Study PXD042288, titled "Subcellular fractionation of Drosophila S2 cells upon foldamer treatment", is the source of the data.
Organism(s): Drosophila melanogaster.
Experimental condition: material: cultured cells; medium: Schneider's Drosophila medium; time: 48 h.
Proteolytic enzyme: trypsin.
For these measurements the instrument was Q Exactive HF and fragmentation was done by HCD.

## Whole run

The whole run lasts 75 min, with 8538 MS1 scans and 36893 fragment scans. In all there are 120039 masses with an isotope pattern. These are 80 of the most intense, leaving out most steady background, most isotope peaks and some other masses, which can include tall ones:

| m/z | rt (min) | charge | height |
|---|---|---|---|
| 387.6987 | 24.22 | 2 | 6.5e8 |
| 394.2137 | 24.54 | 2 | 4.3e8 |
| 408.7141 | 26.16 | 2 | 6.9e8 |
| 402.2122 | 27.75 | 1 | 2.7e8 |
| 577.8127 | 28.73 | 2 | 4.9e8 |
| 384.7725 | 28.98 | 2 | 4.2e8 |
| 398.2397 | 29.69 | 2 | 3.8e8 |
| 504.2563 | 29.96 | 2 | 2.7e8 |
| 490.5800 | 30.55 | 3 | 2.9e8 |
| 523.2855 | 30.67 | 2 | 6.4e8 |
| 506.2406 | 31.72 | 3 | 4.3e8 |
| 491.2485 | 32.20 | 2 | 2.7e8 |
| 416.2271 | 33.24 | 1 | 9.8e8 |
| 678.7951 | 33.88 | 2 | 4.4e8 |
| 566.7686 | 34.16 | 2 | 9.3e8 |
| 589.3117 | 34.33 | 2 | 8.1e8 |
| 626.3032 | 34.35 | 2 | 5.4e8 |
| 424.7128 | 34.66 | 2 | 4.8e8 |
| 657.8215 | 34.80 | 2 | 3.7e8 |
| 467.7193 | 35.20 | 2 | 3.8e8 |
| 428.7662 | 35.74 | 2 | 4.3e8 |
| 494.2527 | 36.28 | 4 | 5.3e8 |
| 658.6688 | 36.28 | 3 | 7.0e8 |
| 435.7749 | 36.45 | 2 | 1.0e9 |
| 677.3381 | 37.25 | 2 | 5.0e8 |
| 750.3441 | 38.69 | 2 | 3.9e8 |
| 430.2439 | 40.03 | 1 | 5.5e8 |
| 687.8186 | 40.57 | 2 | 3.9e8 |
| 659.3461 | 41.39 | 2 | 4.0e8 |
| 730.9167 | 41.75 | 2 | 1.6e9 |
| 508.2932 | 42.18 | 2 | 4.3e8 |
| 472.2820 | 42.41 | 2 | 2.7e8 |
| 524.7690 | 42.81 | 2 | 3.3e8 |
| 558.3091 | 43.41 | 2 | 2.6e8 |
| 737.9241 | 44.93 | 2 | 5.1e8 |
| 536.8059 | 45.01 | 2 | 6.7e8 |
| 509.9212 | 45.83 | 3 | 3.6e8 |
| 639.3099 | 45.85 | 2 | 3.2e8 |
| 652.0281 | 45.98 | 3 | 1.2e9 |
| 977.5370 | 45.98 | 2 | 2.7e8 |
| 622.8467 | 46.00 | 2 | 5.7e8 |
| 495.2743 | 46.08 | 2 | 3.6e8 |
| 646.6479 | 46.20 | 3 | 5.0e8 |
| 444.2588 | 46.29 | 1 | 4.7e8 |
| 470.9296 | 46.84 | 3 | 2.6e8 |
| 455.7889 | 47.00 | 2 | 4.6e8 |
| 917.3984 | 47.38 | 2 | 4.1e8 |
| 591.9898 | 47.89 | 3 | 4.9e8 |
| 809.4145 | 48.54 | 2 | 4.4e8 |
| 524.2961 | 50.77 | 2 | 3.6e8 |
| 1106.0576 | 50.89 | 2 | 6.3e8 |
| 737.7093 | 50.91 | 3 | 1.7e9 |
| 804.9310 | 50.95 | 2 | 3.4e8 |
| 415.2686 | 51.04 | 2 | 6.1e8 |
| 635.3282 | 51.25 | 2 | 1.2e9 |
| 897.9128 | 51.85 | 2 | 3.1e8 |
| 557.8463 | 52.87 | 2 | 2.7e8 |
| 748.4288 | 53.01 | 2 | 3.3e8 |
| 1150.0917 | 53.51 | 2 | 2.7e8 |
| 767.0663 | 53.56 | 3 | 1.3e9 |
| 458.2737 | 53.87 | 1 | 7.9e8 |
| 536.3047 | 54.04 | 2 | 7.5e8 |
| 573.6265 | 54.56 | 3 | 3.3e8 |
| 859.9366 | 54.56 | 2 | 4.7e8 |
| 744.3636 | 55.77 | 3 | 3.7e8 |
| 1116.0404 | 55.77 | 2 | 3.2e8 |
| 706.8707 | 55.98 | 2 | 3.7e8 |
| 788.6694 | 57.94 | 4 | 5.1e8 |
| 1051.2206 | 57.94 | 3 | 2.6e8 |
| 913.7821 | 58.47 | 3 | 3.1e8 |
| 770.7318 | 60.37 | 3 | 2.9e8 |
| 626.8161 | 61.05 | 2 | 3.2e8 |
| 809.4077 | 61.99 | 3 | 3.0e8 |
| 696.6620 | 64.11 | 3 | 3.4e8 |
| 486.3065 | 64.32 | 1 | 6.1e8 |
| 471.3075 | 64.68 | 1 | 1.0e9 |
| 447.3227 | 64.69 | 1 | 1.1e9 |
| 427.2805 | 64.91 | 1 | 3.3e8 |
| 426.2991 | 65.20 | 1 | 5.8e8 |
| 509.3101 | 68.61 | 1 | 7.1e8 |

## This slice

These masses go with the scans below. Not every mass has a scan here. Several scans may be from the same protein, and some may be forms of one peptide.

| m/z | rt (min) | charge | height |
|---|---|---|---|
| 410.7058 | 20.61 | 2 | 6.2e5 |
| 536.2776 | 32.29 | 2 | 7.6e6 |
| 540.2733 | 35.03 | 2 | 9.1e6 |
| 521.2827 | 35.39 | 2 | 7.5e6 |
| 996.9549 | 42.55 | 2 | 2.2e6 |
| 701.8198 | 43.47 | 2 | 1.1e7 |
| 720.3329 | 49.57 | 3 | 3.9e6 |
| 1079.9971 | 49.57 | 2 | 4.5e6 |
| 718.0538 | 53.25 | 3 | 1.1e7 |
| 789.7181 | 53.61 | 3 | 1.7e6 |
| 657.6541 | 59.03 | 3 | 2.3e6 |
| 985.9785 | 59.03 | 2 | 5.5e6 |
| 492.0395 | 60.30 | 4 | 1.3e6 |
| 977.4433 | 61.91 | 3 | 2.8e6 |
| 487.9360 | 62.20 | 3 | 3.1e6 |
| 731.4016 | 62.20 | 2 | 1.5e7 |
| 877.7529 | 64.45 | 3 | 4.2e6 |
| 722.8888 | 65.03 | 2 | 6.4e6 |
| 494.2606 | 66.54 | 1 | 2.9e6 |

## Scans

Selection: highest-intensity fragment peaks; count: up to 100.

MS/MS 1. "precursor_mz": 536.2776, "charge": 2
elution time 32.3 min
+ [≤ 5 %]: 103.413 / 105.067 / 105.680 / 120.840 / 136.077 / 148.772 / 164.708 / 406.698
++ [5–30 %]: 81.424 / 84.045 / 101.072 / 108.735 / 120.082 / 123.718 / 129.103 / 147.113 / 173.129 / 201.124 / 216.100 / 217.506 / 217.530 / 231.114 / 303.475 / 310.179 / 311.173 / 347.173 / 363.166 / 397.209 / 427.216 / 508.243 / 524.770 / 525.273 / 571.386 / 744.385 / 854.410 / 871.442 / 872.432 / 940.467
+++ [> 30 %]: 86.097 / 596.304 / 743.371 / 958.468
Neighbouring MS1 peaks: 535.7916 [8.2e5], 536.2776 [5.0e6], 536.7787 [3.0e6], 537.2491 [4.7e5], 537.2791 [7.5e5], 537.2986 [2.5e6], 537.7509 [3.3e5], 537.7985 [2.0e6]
Ranking:
  LSQFAQSYK [firm, 99%]
Fragment ions: Q-NH3 immonium (84.045), L/I immonium (86.097), Q immonium (101.072), F immonium (120.082), y(1)-H2O (129.103), Y immonium (136.077), y(1) (147.113), a(2) (173.129), b(2) (201.124), SQ internal (216.100), y(2) (310.179), b(3)-H2O (311.173), QFA internal (347.173), SQF internal (363.166), y(3) (397.209), y(7)-H2O++ (427.216), y(4)-NH3 (508.243), y(4) (525.273), y(5) (596.304), y(6) (743.371), y(7)-NH3 (854.410), y(7) (871.442), y(8)-H2O (940.467), y(8) (958.468)

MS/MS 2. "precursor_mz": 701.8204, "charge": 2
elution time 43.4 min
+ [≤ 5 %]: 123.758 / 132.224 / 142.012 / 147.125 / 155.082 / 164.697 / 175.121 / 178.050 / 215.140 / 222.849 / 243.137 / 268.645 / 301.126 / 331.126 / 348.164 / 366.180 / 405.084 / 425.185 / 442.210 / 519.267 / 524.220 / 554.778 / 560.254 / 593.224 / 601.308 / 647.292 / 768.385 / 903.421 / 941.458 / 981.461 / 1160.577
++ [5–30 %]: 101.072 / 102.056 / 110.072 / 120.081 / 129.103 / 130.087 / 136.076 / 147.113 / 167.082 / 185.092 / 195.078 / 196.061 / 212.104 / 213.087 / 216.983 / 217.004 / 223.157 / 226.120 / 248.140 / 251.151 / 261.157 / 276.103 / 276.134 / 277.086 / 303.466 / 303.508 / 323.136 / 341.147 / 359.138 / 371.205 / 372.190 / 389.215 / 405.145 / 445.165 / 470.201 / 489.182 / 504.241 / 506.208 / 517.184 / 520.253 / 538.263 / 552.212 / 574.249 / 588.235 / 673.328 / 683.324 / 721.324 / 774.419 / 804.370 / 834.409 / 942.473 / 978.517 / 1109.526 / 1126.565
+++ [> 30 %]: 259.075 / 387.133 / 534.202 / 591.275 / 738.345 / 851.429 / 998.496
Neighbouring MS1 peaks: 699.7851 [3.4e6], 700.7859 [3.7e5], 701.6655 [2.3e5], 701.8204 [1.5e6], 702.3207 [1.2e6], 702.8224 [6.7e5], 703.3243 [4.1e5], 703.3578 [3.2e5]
Ranking:
  EM(ox)QFLFSDQNK [firm, 99%]
Fragment ions: Q immonium (101.072), a(1) (102.056), F immonium (120.081), y(1)-H2O (129.103), y(1)-NH3 (130.087), y(1) (147.113), b(2)-CH4SO (213.087), QF-CO internal (248.140), b(2)-H2O (259.075), y(2) (261.157), M(ox)Q internal (276.103), QF internal (276.134), b(2) (277.086), SDQ internal (331.126), b(3)-CH4SO (341.147), y(3)-H2O (371.205), y(3)-NH3 (372.190), b(3)-H2O (387.133), y(3) (389.215), b(3) (405.145), SDQN internal (445.165), y(4) (504.241), a(4) (524.220), b(4)-H2O (534.202), b(4) (552.212), y(9)-H2O++ (554.778), y(5)-NH3 (574.249), y(5) (591.275), b(5)-H2O (647.292), y(6) (738.345), y(7)-NH3 (834.409), y(7) (851.429), y(8)-NH3 (981.461), y(8) (998.496), y(9)-NH3 (1109.526), y(9) (1126.565)

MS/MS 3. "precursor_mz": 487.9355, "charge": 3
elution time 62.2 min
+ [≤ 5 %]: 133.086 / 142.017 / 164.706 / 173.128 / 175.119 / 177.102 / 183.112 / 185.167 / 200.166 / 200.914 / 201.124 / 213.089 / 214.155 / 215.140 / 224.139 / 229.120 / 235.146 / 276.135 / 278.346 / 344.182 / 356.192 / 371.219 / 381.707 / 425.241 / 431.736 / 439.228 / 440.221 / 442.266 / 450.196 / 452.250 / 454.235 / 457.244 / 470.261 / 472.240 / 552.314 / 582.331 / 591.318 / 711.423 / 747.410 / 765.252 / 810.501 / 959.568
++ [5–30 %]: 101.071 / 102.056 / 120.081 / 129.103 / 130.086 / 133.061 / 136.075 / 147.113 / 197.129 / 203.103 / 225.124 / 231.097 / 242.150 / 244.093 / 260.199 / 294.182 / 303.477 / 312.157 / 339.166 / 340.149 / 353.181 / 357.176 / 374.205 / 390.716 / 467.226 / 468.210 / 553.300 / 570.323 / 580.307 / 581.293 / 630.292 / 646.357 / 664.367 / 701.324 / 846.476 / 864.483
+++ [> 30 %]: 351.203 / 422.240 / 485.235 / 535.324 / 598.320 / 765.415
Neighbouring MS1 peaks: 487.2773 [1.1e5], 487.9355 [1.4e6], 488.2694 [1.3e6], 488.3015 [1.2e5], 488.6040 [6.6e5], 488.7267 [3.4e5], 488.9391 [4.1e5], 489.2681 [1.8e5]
Ranking:
  QLDQLVTELAGFK [firm, 99%]
Fragment ions: a(1) (101.071), E immonium (102.056), F immonium (120.081), y(1)-H2O (129.103), y(1)-NH3 (130.086), y(1) (147.113), VT-CO internal (173.128), VT-H2O internal (183.112), VT internal (201.124), TE-CO internal (203.103), TE-H2O internal (213.089), a(2) (214.155), b(2)-H2O (224.139), b(2)-NH3 (225.124), LD internal (229.120), TE internal (231.097), b(2) (242.150), DQ internal (244.093), AGF internal (276.135), y(2) (294.182), b(3)-H2O (339.166), b(3)-NH3 (340.149), TEL internal (344.182), y(3) (351.203), b(3) (357.176), y(7)-H2O++ (374.205), y(4) (422.240), QLVT internal (442.266), a(4) (457.244), b(4)-H2O (467.226), b(4)-NH3 (468.210), LDQL internal (470.261), b(4) (485.235), y(5) (535.324), a(5) (570.323), b(5)-H2O (580.307), b(5)-NH3 (581.293), b(5) (598.320), y(6)-H2O (646.357), y(6) (664.367), y(7)-H2O (747.410), y(7) (765.415), y(8)-H2O (846.476), y(8) (864.483)

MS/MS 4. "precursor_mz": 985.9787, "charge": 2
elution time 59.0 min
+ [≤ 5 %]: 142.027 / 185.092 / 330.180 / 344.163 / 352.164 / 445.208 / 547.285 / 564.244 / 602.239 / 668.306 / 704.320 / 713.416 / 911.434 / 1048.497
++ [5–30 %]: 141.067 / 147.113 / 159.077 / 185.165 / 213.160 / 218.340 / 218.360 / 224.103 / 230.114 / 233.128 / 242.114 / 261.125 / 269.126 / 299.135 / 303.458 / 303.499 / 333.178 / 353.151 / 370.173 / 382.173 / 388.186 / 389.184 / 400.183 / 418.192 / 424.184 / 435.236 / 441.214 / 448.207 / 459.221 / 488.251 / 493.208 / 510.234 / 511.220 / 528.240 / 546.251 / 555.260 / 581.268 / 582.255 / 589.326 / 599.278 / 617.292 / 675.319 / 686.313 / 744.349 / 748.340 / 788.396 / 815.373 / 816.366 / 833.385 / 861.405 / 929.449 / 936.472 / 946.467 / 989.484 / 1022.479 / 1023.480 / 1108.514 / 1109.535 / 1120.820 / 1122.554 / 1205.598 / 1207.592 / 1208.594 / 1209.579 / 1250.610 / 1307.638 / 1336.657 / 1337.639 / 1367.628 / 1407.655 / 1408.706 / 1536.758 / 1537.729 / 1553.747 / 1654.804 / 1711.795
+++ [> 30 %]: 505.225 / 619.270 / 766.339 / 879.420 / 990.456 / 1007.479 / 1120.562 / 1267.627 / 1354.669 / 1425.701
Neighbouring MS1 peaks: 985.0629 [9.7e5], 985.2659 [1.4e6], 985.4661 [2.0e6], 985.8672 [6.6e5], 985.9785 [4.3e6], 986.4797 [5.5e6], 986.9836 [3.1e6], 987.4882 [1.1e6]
Ranking:
  GTTGTQASFLQLFNGDGEK [firm, 99%]
Fragment ions: b(2)-H2O (141.067), y(1) (147.113), b(2) (159.077), TQ internal (230.114), b(3)-H2O (242.114), b(4)-H2O (299.135), y(3) (333.178), b(5)-H2O (400.183), b(5) (418.192), y(4) (448.207), y(5) (505.225), b(6)-H2O (528.240), b(6) (546.251), b(7)-H2O (599.278), y(6)-NH3 (602.239), b(7) (617.292), y(6) (619.270), b(8)-H2O (686.313), b(8) (704.320), y(7)-H2O (748.340), y(7) (766.339), b(9)-H2O (833.385), y(8)-H2O (861.405), y(8) (879.420), b(10)-H2O (946.467), y(9)-H2O (989.484), y(9)-NH3 (990.456), y(9) (1007.479), y(10) (1120.562), b(12) (1205.598), y(11)-NH3 (1250.610), y(11) (1267.627), y(12)-H2O (1336.657), y(12)-NH3 (1337.639), y(12) (1354.669), y(13) (1425.701), y(14)-NH3 (1536.758), y(14) (1553.747), y(15) (1654.804), y(16) (1711.795)

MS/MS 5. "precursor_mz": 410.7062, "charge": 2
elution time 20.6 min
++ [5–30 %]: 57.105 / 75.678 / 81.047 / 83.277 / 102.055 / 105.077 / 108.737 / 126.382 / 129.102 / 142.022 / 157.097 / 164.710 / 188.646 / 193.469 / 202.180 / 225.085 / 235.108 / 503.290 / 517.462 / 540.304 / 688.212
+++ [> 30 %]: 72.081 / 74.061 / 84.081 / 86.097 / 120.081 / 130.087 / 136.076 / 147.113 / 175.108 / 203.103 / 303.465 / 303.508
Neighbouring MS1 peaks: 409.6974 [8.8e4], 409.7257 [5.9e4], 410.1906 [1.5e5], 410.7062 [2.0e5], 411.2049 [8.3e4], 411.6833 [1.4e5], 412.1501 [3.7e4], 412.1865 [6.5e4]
Ranking:
  TTDENLK [speculative, 30%]
Fragment ions: a(1) (74.061), K-NH3 immonium (84.081), L/I immonium (86.097), E immonium (102.055), y(1)-H2O (129.102), y(1)-NH3 (130.087), y(1) (147.113), a(2) (175.108), b(2) (203.103), y(4) (503.290)

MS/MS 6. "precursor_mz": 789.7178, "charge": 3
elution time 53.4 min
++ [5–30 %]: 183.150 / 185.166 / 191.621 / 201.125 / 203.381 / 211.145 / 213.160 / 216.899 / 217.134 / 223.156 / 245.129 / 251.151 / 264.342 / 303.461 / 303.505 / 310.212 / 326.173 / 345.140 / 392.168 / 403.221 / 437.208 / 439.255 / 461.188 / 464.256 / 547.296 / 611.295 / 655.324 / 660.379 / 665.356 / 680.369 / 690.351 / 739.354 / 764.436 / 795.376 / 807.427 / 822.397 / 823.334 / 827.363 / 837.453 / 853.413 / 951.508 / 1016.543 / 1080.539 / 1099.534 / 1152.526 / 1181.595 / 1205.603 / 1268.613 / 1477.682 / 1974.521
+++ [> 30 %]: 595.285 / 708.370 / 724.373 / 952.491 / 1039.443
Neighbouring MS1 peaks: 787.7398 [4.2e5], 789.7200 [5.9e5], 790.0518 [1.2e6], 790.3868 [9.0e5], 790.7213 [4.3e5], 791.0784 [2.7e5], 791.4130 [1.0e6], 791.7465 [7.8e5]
Ranking:
  HISQELPFM(ox)STENIIMAM(diox)VK [tentative, 50%]
  HISQELPFM(ox)STENIIM(diox)AMVK [tentative, 40%]
Fragment ions under the best match: LP-CO internal (183.150), IS internal (201.125), LP internal (211.145), PF-CO internal (217.134), a(2) (223.156), PF internal (245.129), b(2) (251.151), SQE internal (345.140), PFM(ox) internal (392.168), b(7)++ (403.221), b(5) (595.285), y(5) (611.295), b(6)-H2O (690.351), b(6) (708.370), y(6) (724.373), b(14)++ (822.397), y(7) (837.453), y(8) (951.508), b(8) (952.491), y(9) (1080.539), b(9) (1099.534), y(10) (1181.595), y(11) (1268.613)

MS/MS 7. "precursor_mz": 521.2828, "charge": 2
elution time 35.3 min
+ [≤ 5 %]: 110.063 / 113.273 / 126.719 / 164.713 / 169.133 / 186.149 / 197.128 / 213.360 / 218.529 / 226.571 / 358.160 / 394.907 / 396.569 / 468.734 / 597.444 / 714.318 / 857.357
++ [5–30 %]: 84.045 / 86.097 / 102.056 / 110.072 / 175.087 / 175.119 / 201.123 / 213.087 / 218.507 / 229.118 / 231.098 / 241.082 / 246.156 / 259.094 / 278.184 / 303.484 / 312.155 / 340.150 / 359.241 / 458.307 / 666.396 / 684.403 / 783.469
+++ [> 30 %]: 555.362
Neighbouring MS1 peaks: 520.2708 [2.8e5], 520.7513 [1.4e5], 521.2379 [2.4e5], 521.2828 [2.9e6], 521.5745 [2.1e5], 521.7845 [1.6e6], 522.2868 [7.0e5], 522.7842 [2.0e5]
Ranking:
  EEVEPVLAR [firm, 99%]
Fragment ions: E-H2O immonium (84.045), L/I immonium (86.097), a(1) (102.056), PV-CO internal (169.133), y(1) (175.119), PV internal (197.128), EV-CO internal (201.123), EV internal (229.118), a(2) (231.098), b(2)-H2O (241.082), y(2) (246.156), b(2) (259.094), y(5)++ (278.184), b(3)-H2O (340.150), b(3) (358.160), y(3) (359.241), y(4) (458.307), y(5) (555.362), y(6)-H2O (666.396), y(6) (684.403), y(7) (783.469)

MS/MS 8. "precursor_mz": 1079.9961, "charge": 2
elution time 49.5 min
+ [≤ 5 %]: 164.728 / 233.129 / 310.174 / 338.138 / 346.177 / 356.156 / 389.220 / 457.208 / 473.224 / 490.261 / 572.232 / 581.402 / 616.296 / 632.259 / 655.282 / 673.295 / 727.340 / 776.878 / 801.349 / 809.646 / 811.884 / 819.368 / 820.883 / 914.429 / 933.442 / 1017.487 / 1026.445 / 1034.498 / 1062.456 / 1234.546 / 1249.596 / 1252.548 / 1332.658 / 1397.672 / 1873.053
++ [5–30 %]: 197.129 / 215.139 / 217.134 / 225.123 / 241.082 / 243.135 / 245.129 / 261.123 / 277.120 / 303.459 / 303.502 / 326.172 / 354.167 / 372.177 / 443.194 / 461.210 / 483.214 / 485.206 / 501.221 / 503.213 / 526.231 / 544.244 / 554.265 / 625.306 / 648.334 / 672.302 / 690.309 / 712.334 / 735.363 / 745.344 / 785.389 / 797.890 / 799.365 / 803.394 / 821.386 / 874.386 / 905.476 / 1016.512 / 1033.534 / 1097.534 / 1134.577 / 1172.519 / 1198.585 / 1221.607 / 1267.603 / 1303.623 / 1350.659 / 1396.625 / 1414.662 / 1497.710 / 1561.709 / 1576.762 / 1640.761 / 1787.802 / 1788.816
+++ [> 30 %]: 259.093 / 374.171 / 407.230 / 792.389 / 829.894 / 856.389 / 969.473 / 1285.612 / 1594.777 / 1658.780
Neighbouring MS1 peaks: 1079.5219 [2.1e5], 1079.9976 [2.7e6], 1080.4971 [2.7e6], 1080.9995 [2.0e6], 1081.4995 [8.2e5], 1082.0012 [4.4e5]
Ranking:
  ELEEPFESTQIGSSAM(ox)PYK [firm, 99%]
Fragment ions: a(2) (215.139), PF-CO internal (217.134), b(2)-H2O (225.123), PY-CO internal (233.129), EE-H2O internal (241.082), b(2) (243.135), PF internal (245.129), EE internal (259.093), PY internal (261.123), FE internal (277.120), y(2) (310.174), b(3)-H2O (354.167), b(3) (372.177), EPF internal (374.171), y(3)-H2O (389.220), y(3) (407.230), a(4) (473.224), b(4)-H2O (483.214), b(4) (501.221), EEPF internal (503.213), y(4) (554.265), y(5) (625.306), y(6)-CH4SO (648.334), PFESTQ internal (690.309), y(6) (712.334), b(6)-H2O (727.340), b(6) (745.344), y(8)-CH4SO (792.389), y(15)-CH4SO++ (797.890), y(7) (799.365), y(15)-H2O++ (820.883), y(15)-NH3++ (821.386), y(15)++ (829.894), y(8) (856.389), b(7) (874.386), y(9)-CH4SO (905.476), y(9) (969.473), y(10)-CH4SO (1033.534), b(9) (1062.456), y(10) (1097.534), y(11)-CH4SO (1134.577), b(10)-H2O (1172.519), y(11) (1198.585), y(12)-CH4SO (1221.607), y(12)-H2O (1267.603), y(12) (1285.612), b(11) (1303.623), y(13)-CH4SO (1350.659), y(13) (1414.662), y(14) (1561.709), y(15)-CH4SO (1594.777), y(15)-H2O (1640.761), y(15) (1658.780), y(16) (1787.802), y(16) isotope (1788.816)

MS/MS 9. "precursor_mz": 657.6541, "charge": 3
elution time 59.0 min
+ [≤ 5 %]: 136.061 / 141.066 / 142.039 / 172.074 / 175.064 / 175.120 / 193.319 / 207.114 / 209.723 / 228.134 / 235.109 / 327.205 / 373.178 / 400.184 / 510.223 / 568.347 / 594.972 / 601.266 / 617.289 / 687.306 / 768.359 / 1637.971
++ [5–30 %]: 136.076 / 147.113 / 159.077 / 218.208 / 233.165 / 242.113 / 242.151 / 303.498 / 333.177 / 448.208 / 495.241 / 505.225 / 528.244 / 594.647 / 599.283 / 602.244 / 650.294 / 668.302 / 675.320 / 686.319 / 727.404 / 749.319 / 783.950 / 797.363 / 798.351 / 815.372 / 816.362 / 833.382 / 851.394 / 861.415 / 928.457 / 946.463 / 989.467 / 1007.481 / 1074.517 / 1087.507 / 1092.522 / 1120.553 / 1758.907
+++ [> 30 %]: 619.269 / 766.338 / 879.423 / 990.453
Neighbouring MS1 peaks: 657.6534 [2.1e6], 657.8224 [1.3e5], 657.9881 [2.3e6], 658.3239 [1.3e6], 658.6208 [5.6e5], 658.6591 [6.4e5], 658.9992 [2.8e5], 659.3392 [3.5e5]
Same neutral mass as scan 4, at another charge and at about the same time. Shared peaks include that scan's y(1), y(3), y(4), y(5), y(6), y(7), y(8) and y(9).
Ranking:
  GTTGTQASFLQLFNGDGEK [firm, 99%]
Fragment ions: b(2)-H2O (141.066), y(1) (147.113), b(2) (159.077), NG internal (172.074), SF-CO internal (207.114), SF internal (235.109), b(3)-H2O (242.113), LQ internal (242.151), y(3) (333.177), b(5)-H2O (400.184), y(4) (448.208), y(9)-H2O++ (495.241), y(5) (505.225), b(6)-H2O (528.244), b(7)-H2O (599.283), y(6)-NH3 (602.244), b(7) (617.289), y(6) (619.269), y(7) (766.338), b(9)-H2O (833.382), b(9) (851.394), y(8)-H2O (861.415), y(8) (879.423), b(10)-H2O (946.463), y(9)-H2O (989.467), y(9)-NH3 (990.453), y(9) (1007.481), b(11)-H2O (1074.517)

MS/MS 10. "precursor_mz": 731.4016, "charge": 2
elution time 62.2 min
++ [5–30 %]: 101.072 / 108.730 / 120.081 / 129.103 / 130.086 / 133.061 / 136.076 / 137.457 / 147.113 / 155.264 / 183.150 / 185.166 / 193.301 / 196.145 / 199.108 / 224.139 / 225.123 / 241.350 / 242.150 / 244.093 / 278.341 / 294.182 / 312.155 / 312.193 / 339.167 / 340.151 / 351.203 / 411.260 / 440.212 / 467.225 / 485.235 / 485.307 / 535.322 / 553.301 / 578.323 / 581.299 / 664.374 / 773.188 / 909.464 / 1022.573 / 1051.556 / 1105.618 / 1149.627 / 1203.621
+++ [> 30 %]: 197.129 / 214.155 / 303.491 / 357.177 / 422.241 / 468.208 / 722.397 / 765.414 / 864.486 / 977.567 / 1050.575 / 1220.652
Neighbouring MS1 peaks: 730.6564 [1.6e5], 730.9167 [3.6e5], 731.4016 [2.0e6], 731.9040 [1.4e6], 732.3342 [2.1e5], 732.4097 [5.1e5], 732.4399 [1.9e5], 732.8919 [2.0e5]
Same neutral mass as scan 3, in a different charge state and at about the same time. The peaks in common include scan 3's y(1), y(2), y(3), y(4), y(5), y(6), y(7) and y(8).
Ranking:
  QLDQLVTELAGFK [firm, 99%]
Fragment ions: a(1) (101.072), F immonium (120.081), y(1)-H2O (129.103), y(1)-NH3 (130.086), y(1) (147.113), a(2) (214.155), b(2)-H2O (224.139), b(2)-NH3 (225.123), b(2) (242.150), DQ internal (244.093), y(2) (294.182), b(3)-H2O (339.167), b(3)-NH3 (340.151), y(3) (351.203), b(3) (357.177), y(4) (422.241), b(4)-H2O (467.225), b(4)-NH3 (468.208), b(4) (485.235), y(5) (535.322), b(5)-NH3 (581.299), y(6) (664.374), p-H2O++ (722.397), y(7) (765.414), y(8) (864.486), b(8)-H2O (909.464), y(9) (977.567), y(10) (1105.618), y(11)-NH3 (1203.621), y(11) (1220.652)

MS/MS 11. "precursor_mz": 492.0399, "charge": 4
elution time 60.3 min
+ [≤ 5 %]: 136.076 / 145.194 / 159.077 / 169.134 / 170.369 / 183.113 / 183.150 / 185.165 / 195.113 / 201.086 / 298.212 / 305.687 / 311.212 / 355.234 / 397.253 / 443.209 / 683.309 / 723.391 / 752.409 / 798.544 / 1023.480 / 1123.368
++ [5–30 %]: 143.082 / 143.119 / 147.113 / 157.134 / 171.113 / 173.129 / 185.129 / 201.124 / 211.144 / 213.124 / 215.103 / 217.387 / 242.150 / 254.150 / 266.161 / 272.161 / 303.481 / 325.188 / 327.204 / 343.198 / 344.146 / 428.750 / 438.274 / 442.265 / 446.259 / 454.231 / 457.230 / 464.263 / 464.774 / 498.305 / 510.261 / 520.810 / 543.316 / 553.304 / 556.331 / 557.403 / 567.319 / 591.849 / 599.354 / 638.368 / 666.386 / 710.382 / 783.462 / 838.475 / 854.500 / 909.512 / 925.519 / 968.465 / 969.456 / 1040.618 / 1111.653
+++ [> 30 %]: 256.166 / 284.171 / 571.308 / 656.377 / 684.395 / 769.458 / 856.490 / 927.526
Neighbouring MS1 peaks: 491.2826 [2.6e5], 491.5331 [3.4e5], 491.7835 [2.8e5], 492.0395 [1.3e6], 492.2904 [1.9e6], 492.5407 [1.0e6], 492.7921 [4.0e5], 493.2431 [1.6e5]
Ranking:
  KVDVEIVAALASLGTTIHK [firm, 99%]
Fragment ions: AA internal (143.082), VA-CO internal (143.119), y(1) (147.113), AL-CO internal (157.134), AS internal (159.077), VA internal (171.113), SL-CO internal (173.129), SL-H2O internal (183.113), AL internal (185.129), SL internal (201.124), b(2)-NH3 (211.144), b(4)-NH3++ (213.124), VD internal (215.103), VAA internal (242.150), LAS-H2O internal (254.150), AAL internal (256.166), y(2)-H2O (266.161), LAS internal (272.161), y(2) (284.171), b(3)-H2O (325.188), AALA internal (327.204), b(3) (343.198), DVE internal (344.146), IVAA internal (355.234), y(3) (397.253), y(8)++ (428.750), b(4) (442.265), DVEI internal (457.230), y(9)++ (464.263), y(4) (498.305), y(10)++ (520.810), a(5) (543.316), b(5)-H2O (553.304), y(11)++ (556.331), b(5) (571.308), y(12)++ (591.849), y(5) (599.354), y(6)-H2O (638.368), y(6) (656.377), b(6)-H2O (666.386), b(6) (684.395), y(7) (769.458), b(7) (783.462), y(8)-H2O (838.475), b(8) (854.500), y(8) (856.490), y(9)-H2O (909.512), y(9) (927.526), y(10) (1040.618), y(11) (1111.653)

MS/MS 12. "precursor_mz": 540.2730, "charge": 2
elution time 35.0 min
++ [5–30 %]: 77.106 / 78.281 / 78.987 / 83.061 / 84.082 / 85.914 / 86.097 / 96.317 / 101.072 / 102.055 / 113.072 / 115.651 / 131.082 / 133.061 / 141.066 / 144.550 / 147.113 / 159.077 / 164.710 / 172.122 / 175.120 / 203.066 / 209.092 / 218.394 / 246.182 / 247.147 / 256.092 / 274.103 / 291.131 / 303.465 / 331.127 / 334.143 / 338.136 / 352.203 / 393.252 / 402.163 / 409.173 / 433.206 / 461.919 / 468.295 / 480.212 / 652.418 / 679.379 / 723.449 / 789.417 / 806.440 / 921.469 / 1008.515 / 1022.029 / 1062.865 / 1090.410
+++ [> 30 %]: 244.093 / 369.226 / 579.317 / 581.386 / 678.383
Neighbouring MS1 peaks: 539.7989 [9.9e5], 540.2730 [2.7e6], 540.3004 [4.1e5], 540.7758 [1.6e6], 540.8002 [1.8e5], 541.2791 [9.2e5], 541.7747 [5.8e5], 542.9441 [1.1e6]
Ranking:
  ASDQVGEFVK [firm, 99%]
Fragment ions: K-NH3 immonium (84.082), Q immonium (101.072), E immonium (102.055), a(2) (131.082), b(2)-H2O (141.066), y(1) (147.113), b(2) (159.077), SD internal (203.066), DQ internal (244.093), y(2) (246.182), FV internal (247.147), b(3)-H2O (256.092), b(3) (274.103), SDQ internal (331.127), GEF internal (334.143), y(3) (393.252), b(4) (402.163), VGEF internal (433.206), y(5) (579.317), y(6) (678.383), y(7)-NH3 (789.417), y(7) (806.440), y(8) (921.469)
Probable co-eluting peptide: EPEAAIVPPR (2+), giving y(1) (175.120), y(3) (369.226), y(4) (468.295), y(6) (652.418), y(7) (723.449)

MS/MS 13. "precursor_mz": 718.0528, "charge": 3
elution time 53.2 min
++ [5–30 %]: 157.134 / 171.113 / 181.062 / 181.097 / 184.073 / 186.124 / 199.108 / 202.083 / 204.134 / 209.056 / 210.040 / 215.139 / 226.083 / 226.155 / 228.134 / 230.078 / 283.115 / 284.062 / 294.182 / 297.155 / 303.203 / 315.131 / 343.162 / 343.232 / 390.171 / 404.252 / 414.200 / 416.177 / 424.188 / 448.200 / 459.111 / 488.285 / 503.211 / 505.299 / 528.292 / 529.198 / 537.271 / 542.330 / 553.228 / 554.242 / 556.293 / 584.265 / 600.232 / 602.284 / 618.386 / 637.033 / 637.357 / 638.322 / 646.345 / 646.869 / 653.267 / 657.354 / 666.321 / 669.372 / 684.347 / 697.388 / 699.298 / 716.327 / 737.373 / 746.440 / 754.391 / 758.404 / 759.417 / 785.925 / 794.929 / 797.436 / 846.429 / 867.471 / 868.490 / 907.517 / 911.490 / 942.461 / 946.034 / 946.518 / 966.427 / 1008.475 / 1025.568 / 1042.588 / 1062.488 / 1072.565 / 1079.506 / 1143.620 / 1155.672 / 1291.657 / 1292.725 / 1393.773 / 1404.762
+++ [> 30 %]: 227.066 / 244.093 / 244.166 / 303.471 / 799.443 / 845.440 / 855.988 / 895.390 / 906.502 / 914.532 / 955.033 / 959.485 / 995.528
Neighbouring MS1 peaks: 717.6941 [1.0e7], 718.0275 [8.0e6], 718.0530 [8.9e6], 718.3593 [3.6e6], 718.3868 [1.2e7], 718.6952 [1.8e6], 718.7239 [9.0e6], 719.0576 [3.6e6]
Ranking:
  DQPTLGFTHLQPAQLTTVGK [firm, 99%]
Fragment ions: y(2)-H2O (186.124), y(2) (204.134), b(2)-H2O (226.083), b(2)-NH3 (227.066), b(2) (244.093), QPA internal (297.155), y(3) (303.203), y(4) (404.252), b(4)-H2O (424.188), y(5) (505.299), b(5)-H2O (537.271), y(6) (618.386), y(12)++ (646.869), y(13)++ (697.388), y(7) (746.440), y(15)++ (799.443), y(16)++ (855.988), y(17)++ (906.502), y(9) (914.532), y(18)-H2O++ (946.034), y(18)-NH3++ (946.518), y(18)++ (955.033), y(10)-NH3 (1025.568), y(10) (1042.588), y(11) (1155.672), y(12) (1292.725), y(13) (1393.773)
Probable co-eluting peptide: LEM(ox)YINDLAINSTDGAAVPK (3+), giving y(2) (244.166), y(3) (343.232), b(3) (390.171), y(6) (542.330), y(7) (657.354), b(5) (666.321), y(8) (758.404), y(9) (845.440), b(7) (895.390), y(10) (959.485), b(8) (1008.475), y(11) (1072.565), b(9) (1079.506)

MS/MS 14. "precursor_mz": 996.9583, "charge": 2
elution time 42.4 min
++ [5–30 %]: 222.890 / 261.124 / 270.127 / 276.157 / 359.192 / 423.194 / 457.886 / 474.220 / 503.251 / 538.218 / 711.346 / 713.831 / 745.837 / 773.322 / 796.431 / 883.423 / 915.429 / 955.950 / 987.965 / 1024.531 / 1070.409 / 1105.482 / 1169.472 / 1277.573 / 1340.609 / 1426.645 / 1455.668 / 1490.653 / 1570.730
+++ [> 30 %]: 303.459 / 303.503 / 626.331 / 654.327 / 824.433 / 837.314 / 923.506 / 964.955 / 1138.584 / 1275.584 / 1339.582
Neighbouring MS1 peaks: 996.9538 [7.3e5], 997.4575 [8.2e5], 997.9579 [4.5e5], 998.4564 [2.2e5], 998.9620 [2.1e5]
Ranking: not identified

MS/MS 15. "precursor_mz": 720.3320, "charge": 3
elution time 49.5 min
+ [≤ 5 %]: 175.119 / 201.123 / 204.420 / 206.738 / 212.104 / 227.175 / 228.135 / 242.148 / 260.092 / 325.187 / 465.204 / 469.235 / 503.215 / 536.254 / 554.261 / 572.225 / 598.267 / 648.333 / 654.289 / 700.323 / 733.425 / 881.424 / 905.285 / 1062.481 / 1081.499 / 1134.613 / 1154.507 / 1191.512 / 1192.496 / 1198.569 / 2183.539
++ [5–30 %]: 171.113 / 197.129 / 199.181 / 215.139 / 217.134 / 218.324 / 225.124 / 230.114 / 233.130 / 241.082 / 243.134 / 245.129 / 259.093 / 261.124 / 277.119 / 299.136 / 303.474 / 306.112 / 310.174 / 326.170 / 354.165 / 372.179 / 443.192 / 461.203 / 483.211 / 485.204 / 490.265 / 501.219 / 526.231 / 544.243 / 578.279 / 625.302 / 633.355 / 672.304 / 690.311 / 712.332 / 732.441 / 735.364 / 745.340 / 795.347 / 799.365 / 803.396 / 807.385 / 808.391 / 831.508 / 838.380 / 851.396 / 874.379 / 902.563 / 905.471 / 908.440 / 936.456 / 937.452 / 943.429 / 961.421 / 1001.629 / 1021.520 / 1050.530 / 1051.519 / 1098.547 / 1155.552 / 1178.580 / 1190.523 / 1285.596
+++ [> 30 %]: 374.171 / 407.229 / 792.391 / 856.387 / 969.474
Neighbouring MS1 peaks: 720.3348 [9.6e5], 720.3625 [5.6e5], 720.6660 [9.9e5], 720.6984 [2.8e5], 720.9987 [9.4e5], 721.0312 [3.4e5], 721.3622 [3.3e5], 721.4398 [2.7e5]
The same neutral mass as scan 8, in a different charge state and at about the same time. Recurring here: that scan's y(4), y(5), y(6), y(7), y(8), y(9), y(11) and y(12).
Ranking:
  ELEEPFESTQIGSSAM(ox)PYK [firm, 99%]
Fragment ions: a(2) (215.139), b(2)-H2O (225.124), b(2) (243.134), SAM(ox) internal (306.112), y(2) (310.174), b(3)-H2O (354.165), b(3) (372.179), EPF internal (374.171), y(3) (407.229), PFES internal (461.203), b(4)-H2O (483.211), y(4)-CH4SO (490.265), b(4) (501.219), EEPF internal (503.215), y(4)-H2O (536.254), y(4) (554.261), b(5) (598.267), y(5) (625.302), y(6)-CH4SO (648.333), PFESTQ internal (690.311), y(6) (712.332), y(7)-CH4SO (735.364), b(6) (745.340), y(8)-CH4SO (792.391), y(7) (799.365), y(8)-H2O (838.380), y(8) (856.387), b(7) (874.379), y(9)-CH4SO (905.471), b(8) (961.421), y(9) (969.474), b(9) (1062.481), b(10) (1190.523), y(11) (1198.569), y(12) (1285.596)

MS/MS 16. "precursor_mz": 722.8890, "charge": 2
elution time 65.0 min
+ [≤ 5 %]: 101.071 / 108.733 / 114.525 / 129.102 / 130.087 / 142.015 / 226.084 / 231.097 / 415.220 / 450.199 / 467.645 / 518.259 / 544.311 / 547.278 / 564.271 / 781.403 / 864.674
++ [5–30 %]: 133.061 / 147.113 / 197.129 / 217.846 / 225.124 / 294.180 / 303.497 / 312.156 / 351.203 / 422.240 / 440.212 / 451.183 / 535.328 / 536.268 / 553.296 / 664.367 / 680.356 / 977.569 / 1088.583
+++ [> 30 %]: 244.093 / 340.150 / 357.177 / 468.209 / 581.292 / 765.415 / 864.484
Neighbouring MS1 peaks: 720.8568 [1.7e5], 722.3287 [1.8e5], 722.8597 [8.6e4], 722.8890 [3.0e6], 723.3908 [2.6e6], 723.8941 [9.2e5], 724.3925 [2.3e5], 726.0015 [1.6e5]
Relative to scan 3, this peptide measures about 17.02 Da lighter. Shared peaks include scan 3's y(1), y(2), y(3), y(4), y(5), y(6), y(7) and y(8). Moved by the same mass: that scan's b(2) to 225.124, b(3) to 340.150, b(4) to 468.209, b(5) to 581.292.
Ranking:
  (pyro)-QLDQLVTELAGFK [firm, 99%]
Fragment ions: Q immonium (101.071), y(1)-H2O (129.102), y(1)-NH3 (130.087), y(1) (147.113), a(2) (197.129), b(2) (225.124), TE internal (231.097), DQ internal (244.093), y(2) (294.180), a(3) (312.156), b(3) (340.150), y(3) (351.203), LDQ internal (357.177), TELA internal (415.220), y(4) (422.240), a(4) (440.212), b(4)-H2O (450.199), b(4)-NH3 (451.183), b(4) (468.209), y(5) (535.328), y(10)-H2O++ (544.311), a(5) (553.296), b(5)-NH3 (564.271), b(5) (581.292), y(6) (664.367), b(6) (680.356), y(7) (765.415), b(7) (781.403), y(8) (864.484), y(9) (977.569)

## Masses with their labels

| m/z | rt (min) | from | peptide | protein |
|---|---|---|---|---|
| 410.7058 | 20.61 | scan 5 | TTDENLK (only a guess) | Hrb98DE, if the peptide is right |
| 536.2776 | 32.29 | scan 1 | LSQFAQSYK | Adsl |
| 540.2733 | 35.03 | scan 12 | ASDQVGEFVK | Adsl |
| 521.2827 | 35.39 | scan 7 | EEVEPVLAR | Adsl |
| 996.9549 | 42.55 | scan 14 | unlabelled | - |
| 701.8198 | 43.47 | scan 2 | EM(ox)QFLFSDQNK | Adsl |
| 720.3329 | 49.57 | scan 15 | ELEEPFESTQIGSSAM(ox)PYK | Adsl |
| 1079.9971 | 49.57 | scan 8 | ELEEPFESTQIGSSAM(ox)PYK | Adsl |
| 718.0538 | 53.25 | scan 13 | DQPTLGFTHLQPAQLTTVGK | Adsl |
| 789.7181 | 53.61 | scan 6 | HISQELPFM(ox)STENIIMAM(diox)VK (site uncertain) | Adsl |
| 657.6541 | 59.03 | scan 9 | GTTGTQASFLQLFNGDGEK | Adsl |
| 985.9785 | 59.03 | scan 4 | GTTGTQASFLQLFNGDGEK | Adsl |
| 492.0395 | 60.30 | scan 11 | KVDVEIVAALASLGTTIHK | Adsl |
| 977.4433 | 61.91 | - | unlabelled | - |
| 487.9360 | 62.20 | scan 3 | QLDQLVTELAGFK | Adsl |
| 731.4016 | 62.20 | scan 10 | QLDQLVTELAGFK | Adsl |
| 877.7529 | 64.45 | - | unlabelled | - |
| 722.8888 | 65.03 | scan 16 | (pyro)-QLDQLVTELAGFK | Adsl |
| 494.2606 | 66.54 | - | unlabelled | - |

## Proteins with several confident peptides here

- Scans 1, 2, 3, 4, 6, 7, 8, 9, 10, 11, 12, 13, 15 and 16: 10 peptides of Adenylosuccinate lyase (Adsl, Q9VEP6). These scans cover residues 20-30, 137-165, 195-213, 216-228, 241-259, 272-290, 367-386 and 448-466 of its 481 residues.